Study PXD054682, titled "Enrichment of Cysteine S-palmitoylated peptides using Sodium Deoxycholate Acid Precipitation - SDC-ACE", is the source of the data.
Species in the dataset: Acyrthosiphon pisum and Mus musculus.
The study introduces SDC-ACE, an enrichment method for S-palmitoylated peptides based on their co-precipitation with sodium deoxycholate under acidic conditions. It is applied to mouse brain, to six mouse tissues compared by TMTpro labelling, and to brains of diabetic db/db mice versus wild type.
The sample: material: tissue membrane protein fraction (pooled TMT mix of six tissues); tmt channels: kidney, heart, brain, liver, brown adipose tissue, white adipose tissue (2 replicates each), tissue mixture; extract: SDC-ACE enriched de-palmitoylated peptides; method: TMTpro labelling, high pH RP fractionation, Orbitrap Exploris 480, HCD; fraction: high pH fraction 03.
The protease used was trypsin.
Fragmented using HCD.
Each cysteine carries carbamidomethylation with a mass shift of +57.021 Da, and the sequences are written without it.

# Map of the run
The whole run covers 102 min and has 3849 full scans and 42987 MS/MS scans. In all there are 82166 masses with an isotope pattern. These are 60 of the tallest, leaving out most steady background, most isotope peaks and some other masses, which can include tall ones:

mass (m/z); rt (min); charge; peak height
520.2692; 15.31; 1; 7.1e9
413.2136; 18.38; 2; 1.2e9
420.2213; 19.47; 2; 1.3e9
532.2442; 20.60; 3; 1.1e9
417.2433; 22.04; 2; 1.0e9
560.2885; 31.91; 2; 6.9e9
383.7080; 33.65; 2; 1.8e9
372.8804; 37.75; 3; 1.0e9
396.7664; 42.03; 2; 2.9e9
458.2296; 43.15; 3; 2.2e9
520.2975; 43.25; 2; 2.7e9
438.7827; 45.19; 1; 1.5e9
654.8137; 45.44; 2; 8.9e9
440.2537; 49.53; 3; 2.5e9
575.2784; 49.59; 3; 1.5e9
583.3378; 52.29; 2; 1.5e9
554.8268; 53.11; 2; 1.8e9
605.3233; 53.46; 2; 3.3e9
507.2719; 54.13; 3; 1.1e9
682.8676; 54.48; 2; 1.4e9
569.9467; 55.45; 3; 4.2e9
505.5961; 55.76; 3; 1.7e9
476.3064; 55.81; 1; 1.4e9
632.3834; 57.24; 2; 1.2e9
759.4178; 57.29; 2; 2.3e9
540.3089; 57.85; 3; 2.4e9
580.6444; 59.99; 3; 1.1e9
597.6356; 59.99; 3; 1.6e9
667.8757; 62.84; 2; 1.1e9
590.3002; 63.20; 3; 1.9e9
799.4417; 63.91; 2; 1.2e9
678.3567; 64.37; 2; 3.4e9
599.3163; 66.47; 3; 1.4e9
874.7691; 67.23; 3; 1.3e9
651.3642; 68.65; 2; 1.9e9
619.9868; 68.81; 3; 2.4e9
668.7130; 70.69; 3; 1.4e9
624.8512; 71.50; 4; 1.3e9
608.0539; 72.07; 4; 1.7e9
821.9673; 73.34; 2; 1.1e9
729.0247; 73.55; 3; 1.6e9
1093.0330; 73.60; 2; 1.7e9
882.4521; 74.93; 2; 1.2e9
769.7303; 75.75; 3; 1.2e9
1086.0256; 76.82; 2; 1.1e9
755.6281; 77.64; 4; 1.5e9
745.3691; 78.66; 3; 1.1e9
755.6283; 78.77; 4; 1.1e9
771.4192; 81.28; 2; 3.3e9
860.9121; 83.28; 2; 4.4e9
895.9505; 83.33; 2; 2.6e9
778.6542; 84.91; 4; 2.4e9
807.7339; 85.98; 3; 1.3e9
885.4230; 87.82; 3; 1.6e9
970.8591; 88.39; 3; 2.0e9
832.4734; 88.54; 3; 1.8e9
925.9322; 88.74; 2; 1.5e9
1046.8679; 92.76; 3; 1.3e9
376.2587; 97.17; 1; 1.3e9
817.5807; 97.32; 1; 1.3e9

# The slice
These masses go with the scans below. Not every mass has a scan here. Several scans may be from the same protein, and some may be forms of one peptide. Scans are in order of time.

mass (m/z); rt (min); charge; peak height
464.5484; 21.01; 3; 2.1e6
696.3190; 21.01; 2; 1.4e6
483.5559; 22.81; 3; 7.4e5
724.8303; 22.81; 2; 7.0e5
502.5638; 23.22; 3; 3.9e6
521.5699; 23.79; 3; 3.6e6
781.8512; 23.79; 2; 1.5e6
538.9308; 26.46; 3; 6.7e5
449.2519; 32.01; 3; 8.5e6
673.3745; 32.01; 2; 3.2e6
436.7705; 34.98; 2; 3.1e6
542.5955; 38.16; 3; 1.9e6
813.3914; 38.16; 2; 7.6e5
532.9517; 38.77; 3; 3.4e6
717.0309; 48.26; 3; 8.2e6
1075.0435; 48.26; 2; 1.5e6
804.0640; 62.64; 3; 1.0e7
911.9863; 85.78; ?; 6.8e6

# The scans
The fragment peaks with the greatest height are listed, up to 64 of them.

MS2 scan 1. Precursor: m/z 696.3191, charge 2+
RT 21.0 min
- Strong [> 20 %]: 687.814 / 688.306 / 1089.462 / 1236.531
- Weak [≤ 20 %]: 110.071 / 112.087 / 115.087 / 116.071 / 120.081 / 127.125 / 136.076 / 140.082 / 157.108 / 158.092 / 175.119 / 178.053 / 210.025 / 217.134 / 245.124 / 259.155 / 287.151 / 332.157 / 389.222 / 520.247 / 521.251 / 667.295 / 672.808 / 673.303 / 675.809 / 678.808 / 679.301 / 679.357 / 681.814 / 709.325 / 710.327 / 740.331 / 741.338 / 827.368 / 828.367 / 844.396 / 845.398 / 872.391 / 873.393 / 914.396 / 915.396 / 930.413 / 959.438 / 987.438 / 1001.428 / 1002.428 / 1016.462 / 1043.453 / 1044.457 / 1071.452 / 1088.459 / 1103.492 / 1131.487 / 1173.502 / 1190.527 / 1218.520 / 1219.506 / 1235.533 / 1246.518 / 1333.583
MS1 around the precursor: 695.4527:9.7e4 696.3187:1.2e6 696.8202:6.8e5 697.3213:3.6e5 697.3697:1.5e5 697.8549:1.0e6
Fragment annotation: y1 +R 175.119 | y6 520.247 | y8 +GY 740.331 | y9 +S 827.368 | y10 +S 914.396 | y11 +S 1001.428 | y12 +S 1088.459 | y13 +F 1235.533 | b7 709.325 | b8 +Y 872.391 | b11 +GGG 1043.453 | y1-18 157.108 | y1-17 158.092 | y2-17 245.124 | y3-17 332.157 | b2-17 287.151 | a8 844.396 | imm. R-17 112.087 | imm. F 120.081 | imm. Y 136.076
Plausible peptides:
1. RFSSSSGYGGGSSR: confident, 99%
Source protein: Keratin, type I cytoskeletal 9 (KRT9, P35527, Homo sapiens) (or a close relative), a common contaminant

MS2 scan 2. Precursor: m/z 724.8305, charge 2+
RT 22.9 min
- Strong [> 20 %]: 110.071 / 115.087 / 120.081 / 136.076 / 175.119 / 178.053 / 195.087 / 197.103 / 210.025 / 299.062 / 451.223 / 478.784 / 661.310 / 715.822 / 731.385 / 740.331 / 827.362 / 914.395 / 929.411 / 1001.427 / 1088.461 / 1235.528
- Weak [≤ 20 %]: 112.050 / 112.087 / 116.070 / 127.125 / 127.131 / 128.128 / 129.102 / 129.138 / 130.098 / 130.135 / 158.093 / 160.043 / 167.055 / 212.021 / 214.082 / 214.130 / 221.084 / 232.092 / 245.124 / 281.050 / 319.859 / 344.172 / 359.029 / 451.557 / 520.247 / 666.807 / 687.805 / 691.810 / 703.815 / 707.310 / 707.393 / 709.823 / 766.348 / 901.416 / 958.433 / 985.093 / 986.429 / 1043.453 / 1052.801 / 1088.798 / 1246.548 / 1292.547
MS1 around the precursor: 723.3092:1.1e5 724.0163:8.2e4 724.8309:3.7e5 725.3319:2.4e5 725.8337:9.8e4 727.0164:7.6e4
Against scan 1, this peptide measures about 57.02 Da heavier. The peaks in common include that scan's y1, y6, y8, y9, y10, y11, y12 and y13. Shifted by that mass: that scan's b7 to 766.348 (b8 here), b8 to 929.411 (b9 here).
Fragment annotation: y1 +R 175.119 | y6 520.247 | y8 +GY 740.331 | y9 +S 827.362 | y10 +S 914.395 | y11 +S 1001.427 | y12 +S 1088.461 | y13 +F 1235.528 | b2 +GR 214.130 | b8 766.348 | b9 +Y 929.411 | b10 +G 986.429 | b11 +G 1043.453 | y1-17 158.093 | y2-17 245.124 | y14-17^2+ 687.805 | b2-17 197.103 | b3-17 344.172 | a9 901.416 | a10 958.433 | parent-18^2+ 715.822 | int(SSG-18) 214.082 | int(SSG) 232.092 | imm. R-17 112.087 | imm. F 120.081 | imm. Y 136.076
Plausible peptides:
1. GRFSSSSGYGGGSSR: confident, 99%
Source protein: Keratin, type I cytoskeletal 9 (KRT9, P35527, Homo sapiens) (or a close relative), a common contaminant

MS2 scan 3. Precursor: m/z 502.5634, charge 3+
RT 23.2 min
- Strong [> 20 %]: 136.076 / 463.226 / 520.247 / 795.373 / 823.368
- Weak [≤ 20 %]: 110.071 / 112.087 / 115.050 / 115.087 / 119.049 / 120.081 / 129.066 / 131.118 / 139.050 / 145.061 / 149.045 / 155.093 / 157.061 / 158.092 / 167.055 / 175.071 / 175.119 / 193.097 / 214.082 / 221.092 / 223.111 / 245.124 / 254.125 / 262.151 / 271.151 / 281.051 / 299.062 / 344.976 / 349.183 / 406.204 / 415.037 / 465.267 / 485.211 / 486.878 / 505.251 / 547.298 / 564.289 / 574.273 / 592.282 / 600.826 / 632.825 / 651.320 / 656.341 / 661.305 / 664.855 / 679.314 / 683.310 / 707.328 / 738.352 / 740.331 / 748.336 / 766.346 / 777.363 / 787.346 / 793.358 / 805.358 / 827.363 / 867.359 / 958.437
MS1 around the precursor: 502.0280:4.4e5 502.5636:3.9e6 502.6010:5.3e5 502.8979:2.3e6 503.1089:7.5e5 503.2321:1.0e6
Relative to scan 2, this peptide measures about 57.02 Da heavier. The peaks in common include scan 2's y1, y6, y8 and y9. Moved by the same mass: scan 2's b2 to 271.151 (b3 here), b8 to 823.368 (b9 here).
Fragment annotation: y1 +R 175.119 | y2 +S 262.151 | y3 +S 349.183 | y4 +G 406.204 | y5 +G 463.226 | y6 +G 520.247 | y7 +Y 683.310 | y8 +G 740.331 | y9 +S 827.363 | b2 +GG 115.050 | b3 +R 271.151 | b5 +FS 505.251 | b6 +S 592.282 | b7 +S 679.314 | b8 +S 766.346 | b9 +G 823.368 | y1-17 158.092 | y2-17 245.124 | y5-18^2+ 223.111 | b3-17 254.125 | b6-18 574.273 | b7-18 661.305 | b8-18 748.336 | b9-18 805.358 | b10-17^2+ 485.211 | a6 564.289 | a7 651.320 | a8 738.352 | a9 795.373 | int(SG) 145.061 | int(SS-18) 157.061 | int(SS) 175.071 | int(GY-28) 193.097 | int(GY) 221.092 | imm. R-17 112.087 | imm. F 120.081 | imm. Y 136.076
Plausible peptides:
1. GGRFSSSSGYGGGSSR: confident, 99%
Source protein: Keratin, type I cytoskeletal 9 (KRT9, P35527, Homo sapiens) (or a close relative), a common contaminant

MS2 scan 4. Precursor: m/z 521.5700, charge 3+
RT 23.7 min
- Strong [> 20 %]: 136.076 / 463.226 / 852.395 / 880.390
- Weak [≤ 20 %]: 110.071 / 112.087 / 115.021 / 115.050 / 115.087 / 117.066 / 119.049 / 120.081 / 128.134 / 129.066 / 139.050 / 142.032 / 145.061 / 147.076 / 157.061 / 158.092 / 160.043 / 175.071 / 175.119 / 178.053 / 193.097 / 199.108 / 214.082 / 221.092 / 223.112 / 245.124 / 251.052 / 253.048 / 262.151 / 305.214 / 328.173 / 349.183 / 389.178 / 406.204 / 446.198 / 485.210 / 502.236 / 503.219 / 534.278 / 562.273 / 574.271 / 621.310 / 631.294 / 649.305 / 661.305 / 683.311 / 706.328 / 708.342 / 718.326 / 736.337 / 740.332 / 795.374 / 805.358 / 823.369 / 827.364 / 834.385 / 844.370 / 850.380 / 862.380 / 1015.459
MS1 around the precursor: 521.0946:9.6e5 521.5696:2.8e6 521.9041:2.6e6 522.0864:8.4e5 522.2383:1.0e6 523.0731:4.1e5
Against scan 3, the neutral mass is about 57.02 Da heavier. Shared peaks include scan 3's y1, y2, y3, y4, y5, y7, y8 and y9. Moved by the same mass: that scan's b3 to 328.173 (b4 here), b5 to 562.273 (b6 here), b6 to 649.305 (b7 here), b7 to 736.337 (b8 here), b8 to 823.369 (b9 here).
Fragment annotation: y1 +R 175.119 | y2 +S 262.151 | y3 +S 349.183 | y4 +G 406.204 | y5 +G 463.226 | y7 +YG 683.311 | y8 +G 740.332 | y9 +S 827.364 | b2 +GG 115.050 | b4 +GR 328.173 | b6 +FS 562.273 | b7 +S 649.305 | b8 +S 736.337 | b9 +S 823.369 | b10 +G 880.390 | y1-17 158.092 | y2-17 245.124 | y4-17 389.178 | y5-17 446.198 | y5-18^2+ 223.112 | y6-18 502.236 | y6-17 503.219 | b7-18 631.294 | b8-18 718.326 | b9-18 805.358 | b10-18 862.380 | a6 534.278 | a7 621.310 | a8 708.342 | a9 795.374 | a10 852.395 | int(SG-28) 117.066 | int(SG) 145.061 | int(SS-28) 147.076 | int(SS-18) 157.061 | int(SS) 175.071 | int(GY-28) 193.097 | int(GY) 221.092 | imm. R-17 112.087 | imm. F 120.081 | imm. Y 136.076
Plausible peptides:
1. GGGRFSSSSGYGGGSSR: confident, 99%
Source protein: Keratin, type I cytoskeletal 9 (KRT9, P35527, Homo sapiens) (or a close relative), a common contaminant

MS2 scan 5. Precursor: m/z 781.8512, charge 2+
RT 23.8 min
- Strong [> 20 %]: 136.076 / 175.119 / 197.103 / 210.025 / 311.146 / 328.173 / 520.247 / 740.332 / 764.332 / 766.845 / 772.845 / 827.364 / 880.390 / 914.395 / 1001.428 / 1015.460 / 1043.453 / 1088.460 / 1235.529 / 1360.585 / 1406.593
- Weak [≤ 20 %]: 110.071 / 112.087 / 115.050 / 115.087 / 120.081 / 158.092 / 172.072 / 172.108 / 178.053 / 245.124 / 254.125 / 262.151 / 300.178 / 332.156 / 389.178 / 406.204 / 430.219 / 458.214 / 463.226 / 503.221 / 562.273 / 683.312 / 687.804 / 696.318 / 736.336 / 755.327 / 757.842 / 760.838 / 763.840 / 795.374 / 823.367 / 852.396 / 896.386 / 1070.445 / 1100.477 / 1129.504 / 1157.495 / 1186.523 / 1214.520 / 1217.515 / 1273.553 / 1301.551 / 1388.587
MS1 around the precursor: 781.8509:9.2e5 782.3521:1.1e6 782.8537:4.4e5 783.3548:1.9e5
The same neutral mass as scan 4, in a different charge state and at about the same time. The peaks in common include scan 4's b10, y1, y2, y4, y5, y7, y8 and y9.
Fragment annotation: y1 +R 175.119 | y2 +S 262.151 | y4 +GS 406.204 | y5 +G 463.226 | y6 +G 520.247 | y7 +Y 683.312 | y8 +G 740.332 | y9 +S 827.364 | y10 +S 914.395 | y11 +S 1001.428 | y12 +S 1088.460 | y13 +F 1235.529 | y14^2+ +R 696.318 | b2 +GG 115.050 | b3 +G 172.072 | b4 +R 328.173 | b6 +FS 562.273 | b8 +SS 736.336 | b9 +S 823.367 | b10 +G 880.390 | b11 +Y 1043.453 | b12 +G 1100.477 | b13 +G 1157.495 | b14 +G 1214.520 | b15 +S 1301.551 | b16 +S 1388.587 | y1-17 158.092 | y2-17 245.124 | y3-17 332.156 | y4-17 389.178 | y6-17 503.221 | y10-18 896.386 | y12-18 1070.445 | y13-18 1217.515 | y14-17^2+ 687.804 | b4-17 311.146 | b5-17 458.214 | a4 300.178 | a9 795.374 | a10 852.396 | a11 1015.460 | a13 1129.504 | a14 1186.523 | a15 1273.553 | a16 1360.585 | parent-18^2+ 772.845 | imm. R-17 112.087 | imm. F 120.081 | imm. Y 136.076
Plausible peptides:
1. GGGRFSSSSGYGGGSSR: confident, 99%
Source protein: Keratin, type I cytoskeletal 9 (KRT9, P35527, Homo sapiens) (or a close relative), a common contaminant

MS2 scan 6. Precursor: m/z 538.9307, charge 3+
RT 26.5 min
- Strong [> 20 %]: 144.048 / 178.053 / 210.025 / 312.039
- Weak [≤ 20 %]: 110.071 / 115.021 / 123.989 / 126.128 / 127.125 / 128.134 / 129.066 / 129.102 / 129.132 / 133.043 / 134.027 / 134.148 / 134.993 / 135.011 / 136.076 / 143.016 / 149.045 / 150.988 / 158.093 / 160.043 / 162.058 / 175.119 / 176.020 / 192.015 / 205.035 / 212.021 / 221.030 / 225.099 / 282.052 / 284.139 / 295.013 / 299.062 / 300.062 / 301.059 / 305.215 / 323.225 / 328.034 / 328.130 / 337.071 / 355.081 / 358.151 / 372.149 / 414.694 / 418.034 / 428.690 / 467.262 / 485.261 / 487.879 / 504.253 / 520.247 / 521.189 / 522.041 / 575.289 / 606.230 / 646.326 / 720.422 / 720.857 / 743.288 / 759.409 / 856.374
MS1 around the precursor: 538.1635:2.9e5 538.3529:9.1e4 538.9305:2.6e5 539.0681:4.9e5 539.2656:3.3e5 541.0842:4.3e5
Fragment annotation: y1 +R 175.119 | y4 +SQN 504.253 | y5 +A 575.289 | y6 +A 646.326 | y7 +L 759.409 | y12^2+ 720.857 | b5 606.230 | b6 +H 743.288 | b6^2+ 372.149 | b7 +L 856.374 | b7^2+ 428.690 | y1-17 158.093 | imm. H 110.071 | imm. C(cam) 133.043
Plausible peptides:
1. SSCDRHLLAASQNR: confident, 99%
Source protein: Mediator of RNA polymerase II transcription subunit 12 (Med12, A2AGH6)

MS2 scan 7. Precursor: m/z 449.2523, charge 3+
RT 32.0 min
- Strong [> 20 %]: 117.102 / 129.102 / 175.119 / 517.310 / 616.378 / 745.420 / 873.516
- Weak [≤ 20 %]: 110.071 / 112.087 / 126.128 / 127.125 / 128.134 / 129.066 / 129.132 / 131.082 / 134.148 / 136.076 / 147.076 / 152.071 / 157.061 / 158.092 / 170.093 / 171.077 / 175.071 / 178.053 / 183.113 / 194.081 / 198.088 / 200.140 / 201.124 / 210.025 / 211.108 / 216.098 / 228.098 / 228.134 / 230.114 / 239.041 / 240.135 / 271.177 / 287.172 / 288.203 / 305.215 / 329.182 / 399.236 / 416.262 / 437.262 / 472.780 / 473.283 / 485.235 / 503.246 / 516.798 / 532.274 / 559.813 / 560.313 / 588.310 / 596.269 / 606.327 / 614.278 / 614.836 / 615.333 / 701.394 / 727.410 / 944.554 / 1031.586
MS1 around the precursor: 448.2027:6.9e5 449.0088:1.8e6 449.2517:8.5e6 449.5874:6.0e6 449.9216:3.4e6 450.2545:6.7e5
Fragment annotation: y1 +R 175.119 | y2 +L 288.203 | y3 +Q 416.262 | y4 +T 517.310 | y5 +V 616.378 | y6 +E 745.420 | y7 +K 873.516 | y7^2+ 437.262 | y8 +A 944.554 | y8^2+ 472.780 | y9 +S 1031.586 | y10^2+ +S 559.813 | b2 +VQ 228.134 | y1-17 158.092 | y2-17 271.177 | y3-17 399.236 | y6-18 727.410 | y11-18^2+ 614.836 | y11-17^2+ 615.333 | b2-17 211.108 | a2 200.140 | a3 287.172 | int(SS-28) 147.076 | int(SS-18) 157.061 | int(SS) 175.071 | int(VT-18) 183.113 | int(QS-18) 198.088 | int(VT) 201.124 | int(QS) 216.098 | int(TQ) 230.114 | int(AKE) 329.182 | imm. R-17 112.087 | y10^2+ 13C 560.313
Plausible peptides:
1. VQSSAKEVTQLR: confident, 99%
Source protein: Keratin, type I cytoskeletal 9 (KRT9, P35527, Homo sapiens) (or a close relative), a common contaminant

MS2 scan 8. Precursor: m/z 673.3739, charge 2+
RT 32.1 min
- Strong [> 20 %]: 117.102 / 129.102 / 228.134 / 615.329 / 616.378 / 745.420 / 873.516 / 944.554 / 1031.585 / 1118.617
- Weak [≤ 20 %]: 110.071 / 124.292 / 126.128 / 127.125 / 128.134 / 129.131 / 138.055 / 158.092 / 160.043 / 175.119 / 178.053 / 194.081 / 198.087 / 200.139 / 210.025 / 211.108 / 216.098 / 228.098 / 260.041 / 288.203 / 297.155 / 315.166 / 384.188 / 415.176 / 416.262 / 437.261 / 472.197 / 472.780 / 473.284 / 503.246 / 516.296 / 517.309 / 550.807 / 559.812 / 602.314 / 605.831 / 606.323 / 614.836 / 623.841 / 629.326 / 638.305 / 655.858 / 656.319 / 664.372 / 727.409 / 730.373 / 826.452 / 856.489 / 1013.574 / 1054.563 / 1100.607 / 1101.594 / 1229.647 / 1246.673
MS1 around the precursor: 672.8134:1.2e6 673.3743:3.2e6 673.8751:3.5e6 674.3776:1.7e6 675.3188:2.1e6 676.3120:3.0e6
Same neutral mass as scan 7, at another charge and at about the same time. The peaks in common include scan 7's y5, y6, y7, y7^2+, y8, y8^2+, y9 and y10^2+.
Fragment annotation: y1 +R 175.119 | y2 +L 288.203 | y3 +Q 416.262 | y4 +T 517.309 | y5 +V 616.378 | y6 +E 745.420 | y7 +K 873.516 | y7^2+ 437.261 | y8 +A 944.554 | y8^2+ 472.780 | y9 +S 1031.585 | y9^2+ 516.296 | y10 +S 1118.617 | y10^2+ 559.812 | y11 +Q 1246.673 | y11^2+ 623.841 | b2 +VQ 228.134 | b3 +S 315.166 | b7 730.373 | y1-17 158.092 | y6-18 727.409 | y7-17 856.489 | y9-18 1013.574 | y10-18 1100.607 | y10-17 1101.594 | y10-18^2+ 550.807 | y11-17 1229.647 | y11-18^2+ 614.836 | y11-17^2+ 615.329 | b2-17 211.108 | b3-18 297.155 | b4-18 384.188 | a2 200.139 | parent-18^2+ 664.372 | int(QS-18) 198.087 | int(QS) 216.098 | y8^2+ 13C 473.284
Plausible peptides:
1. VQSSAKEVTQLR: confident, 99%
Source protein: Keratin, type I cytoskeletal 9 (KRT9, P35527, Homo sapiens) (or a close relative), a common contaminant

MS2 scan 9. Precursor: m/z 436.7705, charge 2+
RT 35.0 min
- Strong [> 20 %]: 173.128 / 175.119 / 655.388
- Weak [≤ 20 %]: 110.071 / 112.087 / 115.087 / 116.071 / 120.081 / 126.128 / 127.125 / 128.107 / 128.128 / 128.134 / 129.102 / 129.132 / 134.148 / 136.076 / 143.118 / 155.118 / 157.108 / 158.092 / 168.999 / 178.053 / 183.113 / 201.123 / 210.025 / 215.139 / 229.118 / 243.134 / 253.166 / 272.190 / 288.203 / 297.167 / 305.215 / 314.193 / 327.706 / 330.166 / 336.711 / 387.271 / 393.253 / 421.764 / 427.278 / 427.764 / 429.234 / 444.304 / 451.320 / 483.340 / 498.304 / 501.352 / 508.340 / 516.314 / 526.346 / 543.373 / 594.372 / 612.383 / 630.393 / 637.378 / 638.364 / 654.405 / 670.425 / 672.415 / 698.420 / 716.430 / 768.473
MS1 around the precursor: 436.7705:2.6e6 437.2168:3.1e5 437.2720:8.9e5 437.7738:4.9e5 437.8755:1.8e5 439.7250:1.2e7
Fragment annotation: y1 +R 175.119 | y3 +LR 444.304 | y4 +V 543.373 | y4^2+ 272.190 | y5 +E 672.415 | y5^2+ 336.711 | y6^2+ +I 393.253 | b2 +SI 201.123 | b3 +E 330.166 | b4 +V 429.234 | b6 +LR 698.420 | y1-18 157.108 | y1-17 158.092 | y2-17 314.193 | y3-17 427.278 | y4-17 526.346 | y5-18 654.405 | y5-17 655.388 | y5-18^2+ 327.706 | y6-17 768.473 | b2-18 183.113 | a2 173.128 | a6 670.425 | parent-18^2+ 427.764 | int(IE-28) 215.139 | int(EV) 229.118 | int(IE) 243.134 | int(EVLR) 498.304 | imm. R-17 112.087
Plausible peptides:
1. SIEVLRR: fairly confident, 90%
2. SLEVLRR: doubtful, 5%
Source protein: NADH dehydrogenase [ubiquinone] 1 alpha subcomplex subunit 9, mitochondrial (Ndufa9, Q9DC69) (or a close relative)

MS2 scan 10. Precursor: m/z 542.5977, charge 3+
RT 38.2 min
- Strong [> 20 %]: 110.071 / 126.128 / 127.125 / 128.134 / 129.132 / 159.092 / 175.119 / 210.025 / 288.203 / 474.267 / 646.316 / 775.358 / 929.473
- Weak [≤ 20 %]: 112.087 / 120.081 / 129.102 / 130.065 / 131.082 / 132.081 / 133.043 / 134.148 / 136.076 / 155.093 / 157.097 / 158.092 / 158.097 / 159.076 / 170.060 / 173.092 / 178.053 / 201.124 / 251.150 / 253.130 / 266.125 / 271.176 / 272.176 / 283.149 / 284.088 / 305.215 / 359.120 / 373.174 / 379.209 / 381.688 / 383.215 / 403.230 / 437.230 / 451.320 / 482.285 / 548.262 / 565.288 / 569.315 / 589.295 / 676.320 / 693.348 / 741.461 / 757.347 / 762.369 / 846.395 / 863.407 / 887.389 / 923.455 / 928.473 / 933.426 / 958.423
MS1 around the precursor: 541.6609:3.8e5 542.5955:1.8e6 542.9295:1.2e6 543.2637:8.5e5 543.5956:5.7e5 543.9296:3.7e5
Fragment annotation: y1 +R 175.119 | y2 +I 288.203 | y3 +D 403.230 | y4 +A 474.267 | y5 +D 589.295 | y6 +G 646.316 | y7 +E 775.358 | y8 +A 846.395 | y9 +S 933.426 | b3 +WIH 437.230 | b4 +Q 565.288 | b4^2+ 283.149 | b5 +Q 693.348 | y1-17 158.092 | y2-17 271.176 | y7-18 757.347 | b4-17 548.262 | b5-17 676.320 | b6-18 762.369 | b6-18^2+ 381.688 | a2 272.176 | int(SA-28) 131.082 | int(SA) 159.076 | int(IH) 251.150 | int(HQ) 266.125 | int(GDAD) 359.120 | int(IHQ) 379.209 | imm. H 110.071 | imm. R-17 112.087 | imm. W 159.092
Plausible peptides:
1. WIHQQSAEGDADIR: fairly confident, 90%
Source protein: Death-associated protein kinase 1 (Dapk1, Q80YE7)

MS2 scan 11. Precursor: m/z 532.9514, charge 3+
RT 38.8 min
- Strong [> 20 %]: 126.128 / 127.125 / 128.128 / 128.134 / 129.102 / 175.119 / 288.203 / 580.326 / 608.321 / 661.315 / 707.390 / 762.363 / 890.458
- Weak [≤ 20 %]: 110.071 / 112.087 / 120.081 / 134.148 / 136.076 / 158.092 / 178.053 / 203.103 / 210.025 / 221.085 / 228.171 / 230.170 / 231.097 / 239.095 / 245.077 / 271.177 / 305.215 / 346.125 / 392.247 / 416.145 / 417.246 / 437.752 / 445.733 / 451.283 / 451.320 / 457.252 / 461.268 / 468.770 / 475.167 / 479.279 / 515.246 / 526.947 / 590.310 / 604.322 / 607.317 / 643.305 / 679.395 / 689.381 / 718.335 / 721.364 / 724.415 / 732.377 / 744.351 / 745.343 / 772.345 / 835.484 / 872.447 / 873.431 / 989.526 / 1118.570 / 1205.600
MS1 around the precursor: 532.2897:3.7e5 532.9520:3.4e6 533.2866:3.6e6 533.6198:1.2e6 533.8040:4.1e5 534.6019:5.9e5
Fragment annotation: nothing assigned
Plausible peptides: not identified

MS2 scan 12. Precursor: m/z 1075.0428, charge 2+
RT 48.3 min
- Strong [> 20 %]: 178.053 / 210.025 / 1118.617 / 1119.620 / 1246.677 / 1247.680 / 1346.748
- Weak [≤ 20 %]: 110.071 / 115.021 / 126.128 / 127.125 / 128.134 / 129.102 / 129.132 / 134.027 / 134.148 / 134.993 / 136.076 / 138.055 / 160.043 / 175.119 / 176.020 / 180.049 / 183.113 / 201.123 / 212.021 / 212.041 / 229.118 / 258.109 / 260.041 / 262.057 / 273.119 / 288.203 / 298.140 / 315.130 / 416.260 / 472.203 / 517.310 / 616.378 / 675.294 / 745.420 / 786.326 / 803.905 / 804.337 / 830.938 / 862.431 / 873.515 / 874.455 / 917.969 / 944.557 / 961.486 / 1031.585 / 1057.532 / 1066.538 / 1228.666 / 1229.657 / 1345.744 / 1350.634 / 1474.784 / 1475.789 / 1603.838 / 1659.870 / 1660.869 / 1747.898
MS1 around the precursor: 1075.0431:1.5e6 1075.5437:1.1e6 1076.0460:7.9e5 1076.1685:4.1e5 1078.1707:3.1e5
Relative to scan 7, the neutral mass is about 803.34 Da heavier. Shared peaks include scan 7's y2, y3, y4, y5, y6, y7, y8 and y9.
Fragment annotation: y1 +R 175.119 | y2 +L 288.203 | y3 +Q 416.260 | y4 +T 517.310 | y5 +V 616.378 | y6 +E 745.420 | y7 +K 873.515 | y8 +A 944.557 | y9 +S 1031.585 | y10 +S 1118.617 | y11 +Q 1246.677 | y12 +V 1345.744 | y13 +E 1474.784 | y15 +GQ 1659.870 | b2 +EV 229.118 | b7 675.294 | b8 +E 804.337 | y11-18 1228.666 | y11-17 1229.657 | b3-18 298.140 | b5-18 472.203 | b8-18 786.326 | a2 201.123 | int(SGQ) 273.119 | int(GQE) 315.130 | y10 13C 1119.620 | y11 13C 1247.680
Plausible peptides:
1. EVSSSGQEVQSSAKEVTQLR: confident, 99%
Source protein: Keratin, type I cytoskeletal 9 (KRT9, P35527, Homo sapiens) (or a close relative), a common contaminant

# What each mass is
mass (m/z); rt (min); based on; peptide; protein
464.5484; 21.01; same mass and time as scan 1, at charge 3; RFSSSSGYGGGSSR; KRT9 of Homo sapiens (or a close relative), a contaminant
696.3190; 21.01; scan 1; RFSSSSGYGGGSSR; KRT9 of Homo sapiens (or a close relative), a contaminant
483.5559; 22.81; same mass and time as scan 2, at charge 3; GRFSSSSGYGGGSSR; KRT9 of Homo sapiens (or a close relative), a contaminant
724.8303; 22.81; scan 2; GRFSSSSGYGGGSSR; KRT9 of Homo sapiens (or a close relative), a contaminant
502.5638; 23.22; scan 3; GGRFSSSSGYGGGSSR; KRT9 of Homo sapiens (or a close relative), a contaminant
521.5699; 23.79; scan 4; GGGRFSSSSGYGGGSSR; KRT9 of Homo sapiens (or a close relative), a contaminant
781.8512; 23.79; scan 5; GGGRFSSSSGYGGGSSR; KRT9 of Homo sapiens (or a close relative), a contaminant
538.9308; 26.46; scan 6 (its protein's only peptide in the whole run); SSCDRHLLAASQNR; Med12 (rests on one peptide)
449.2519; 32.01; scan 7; VQSSAKEVTQLR; KRT9 of Homo sapiens (or a close relative), a contaminant
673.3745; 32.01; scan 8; VQSSAKEVTQLR; KRT9 of Homo sapiens (or a close relative), a contaminant
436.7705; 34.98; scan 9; SIEVLRR; Ndufa9 (or a close relative)
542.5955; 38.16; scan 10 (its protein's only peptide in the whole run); WIHQQSAEGDADIR; Dapk1 (rests on one peptide)
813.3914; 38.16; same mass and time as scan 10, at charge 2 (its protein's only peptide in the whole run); WIHQQSAEGDADIR; Dapk1 (rests on one peptide)
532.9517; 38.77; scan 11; unassigned; -
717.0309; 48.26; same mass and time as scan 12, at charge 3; EVSSSGQEVQSSAKEVTQLR; KRT9 of Homo sapiens (or a close relative), a contaminant
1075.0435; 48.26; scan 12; EVSSSGQEVQSSAKEVTQLR; KRT9 of Homo sapiens (or a close relative), a contaminant
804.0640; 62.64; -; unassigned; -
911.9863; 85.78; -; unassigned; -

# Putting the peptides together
- Scans 1, 2, 3, 4, 5, 7, 8 and 12: 6 peptides of Keratin, type I cytoskeletal 9 (KRT9, P35527, Homo sapiens), a common contaminant. These scans cover residues 43-59 and 355-374 of its 623 residues.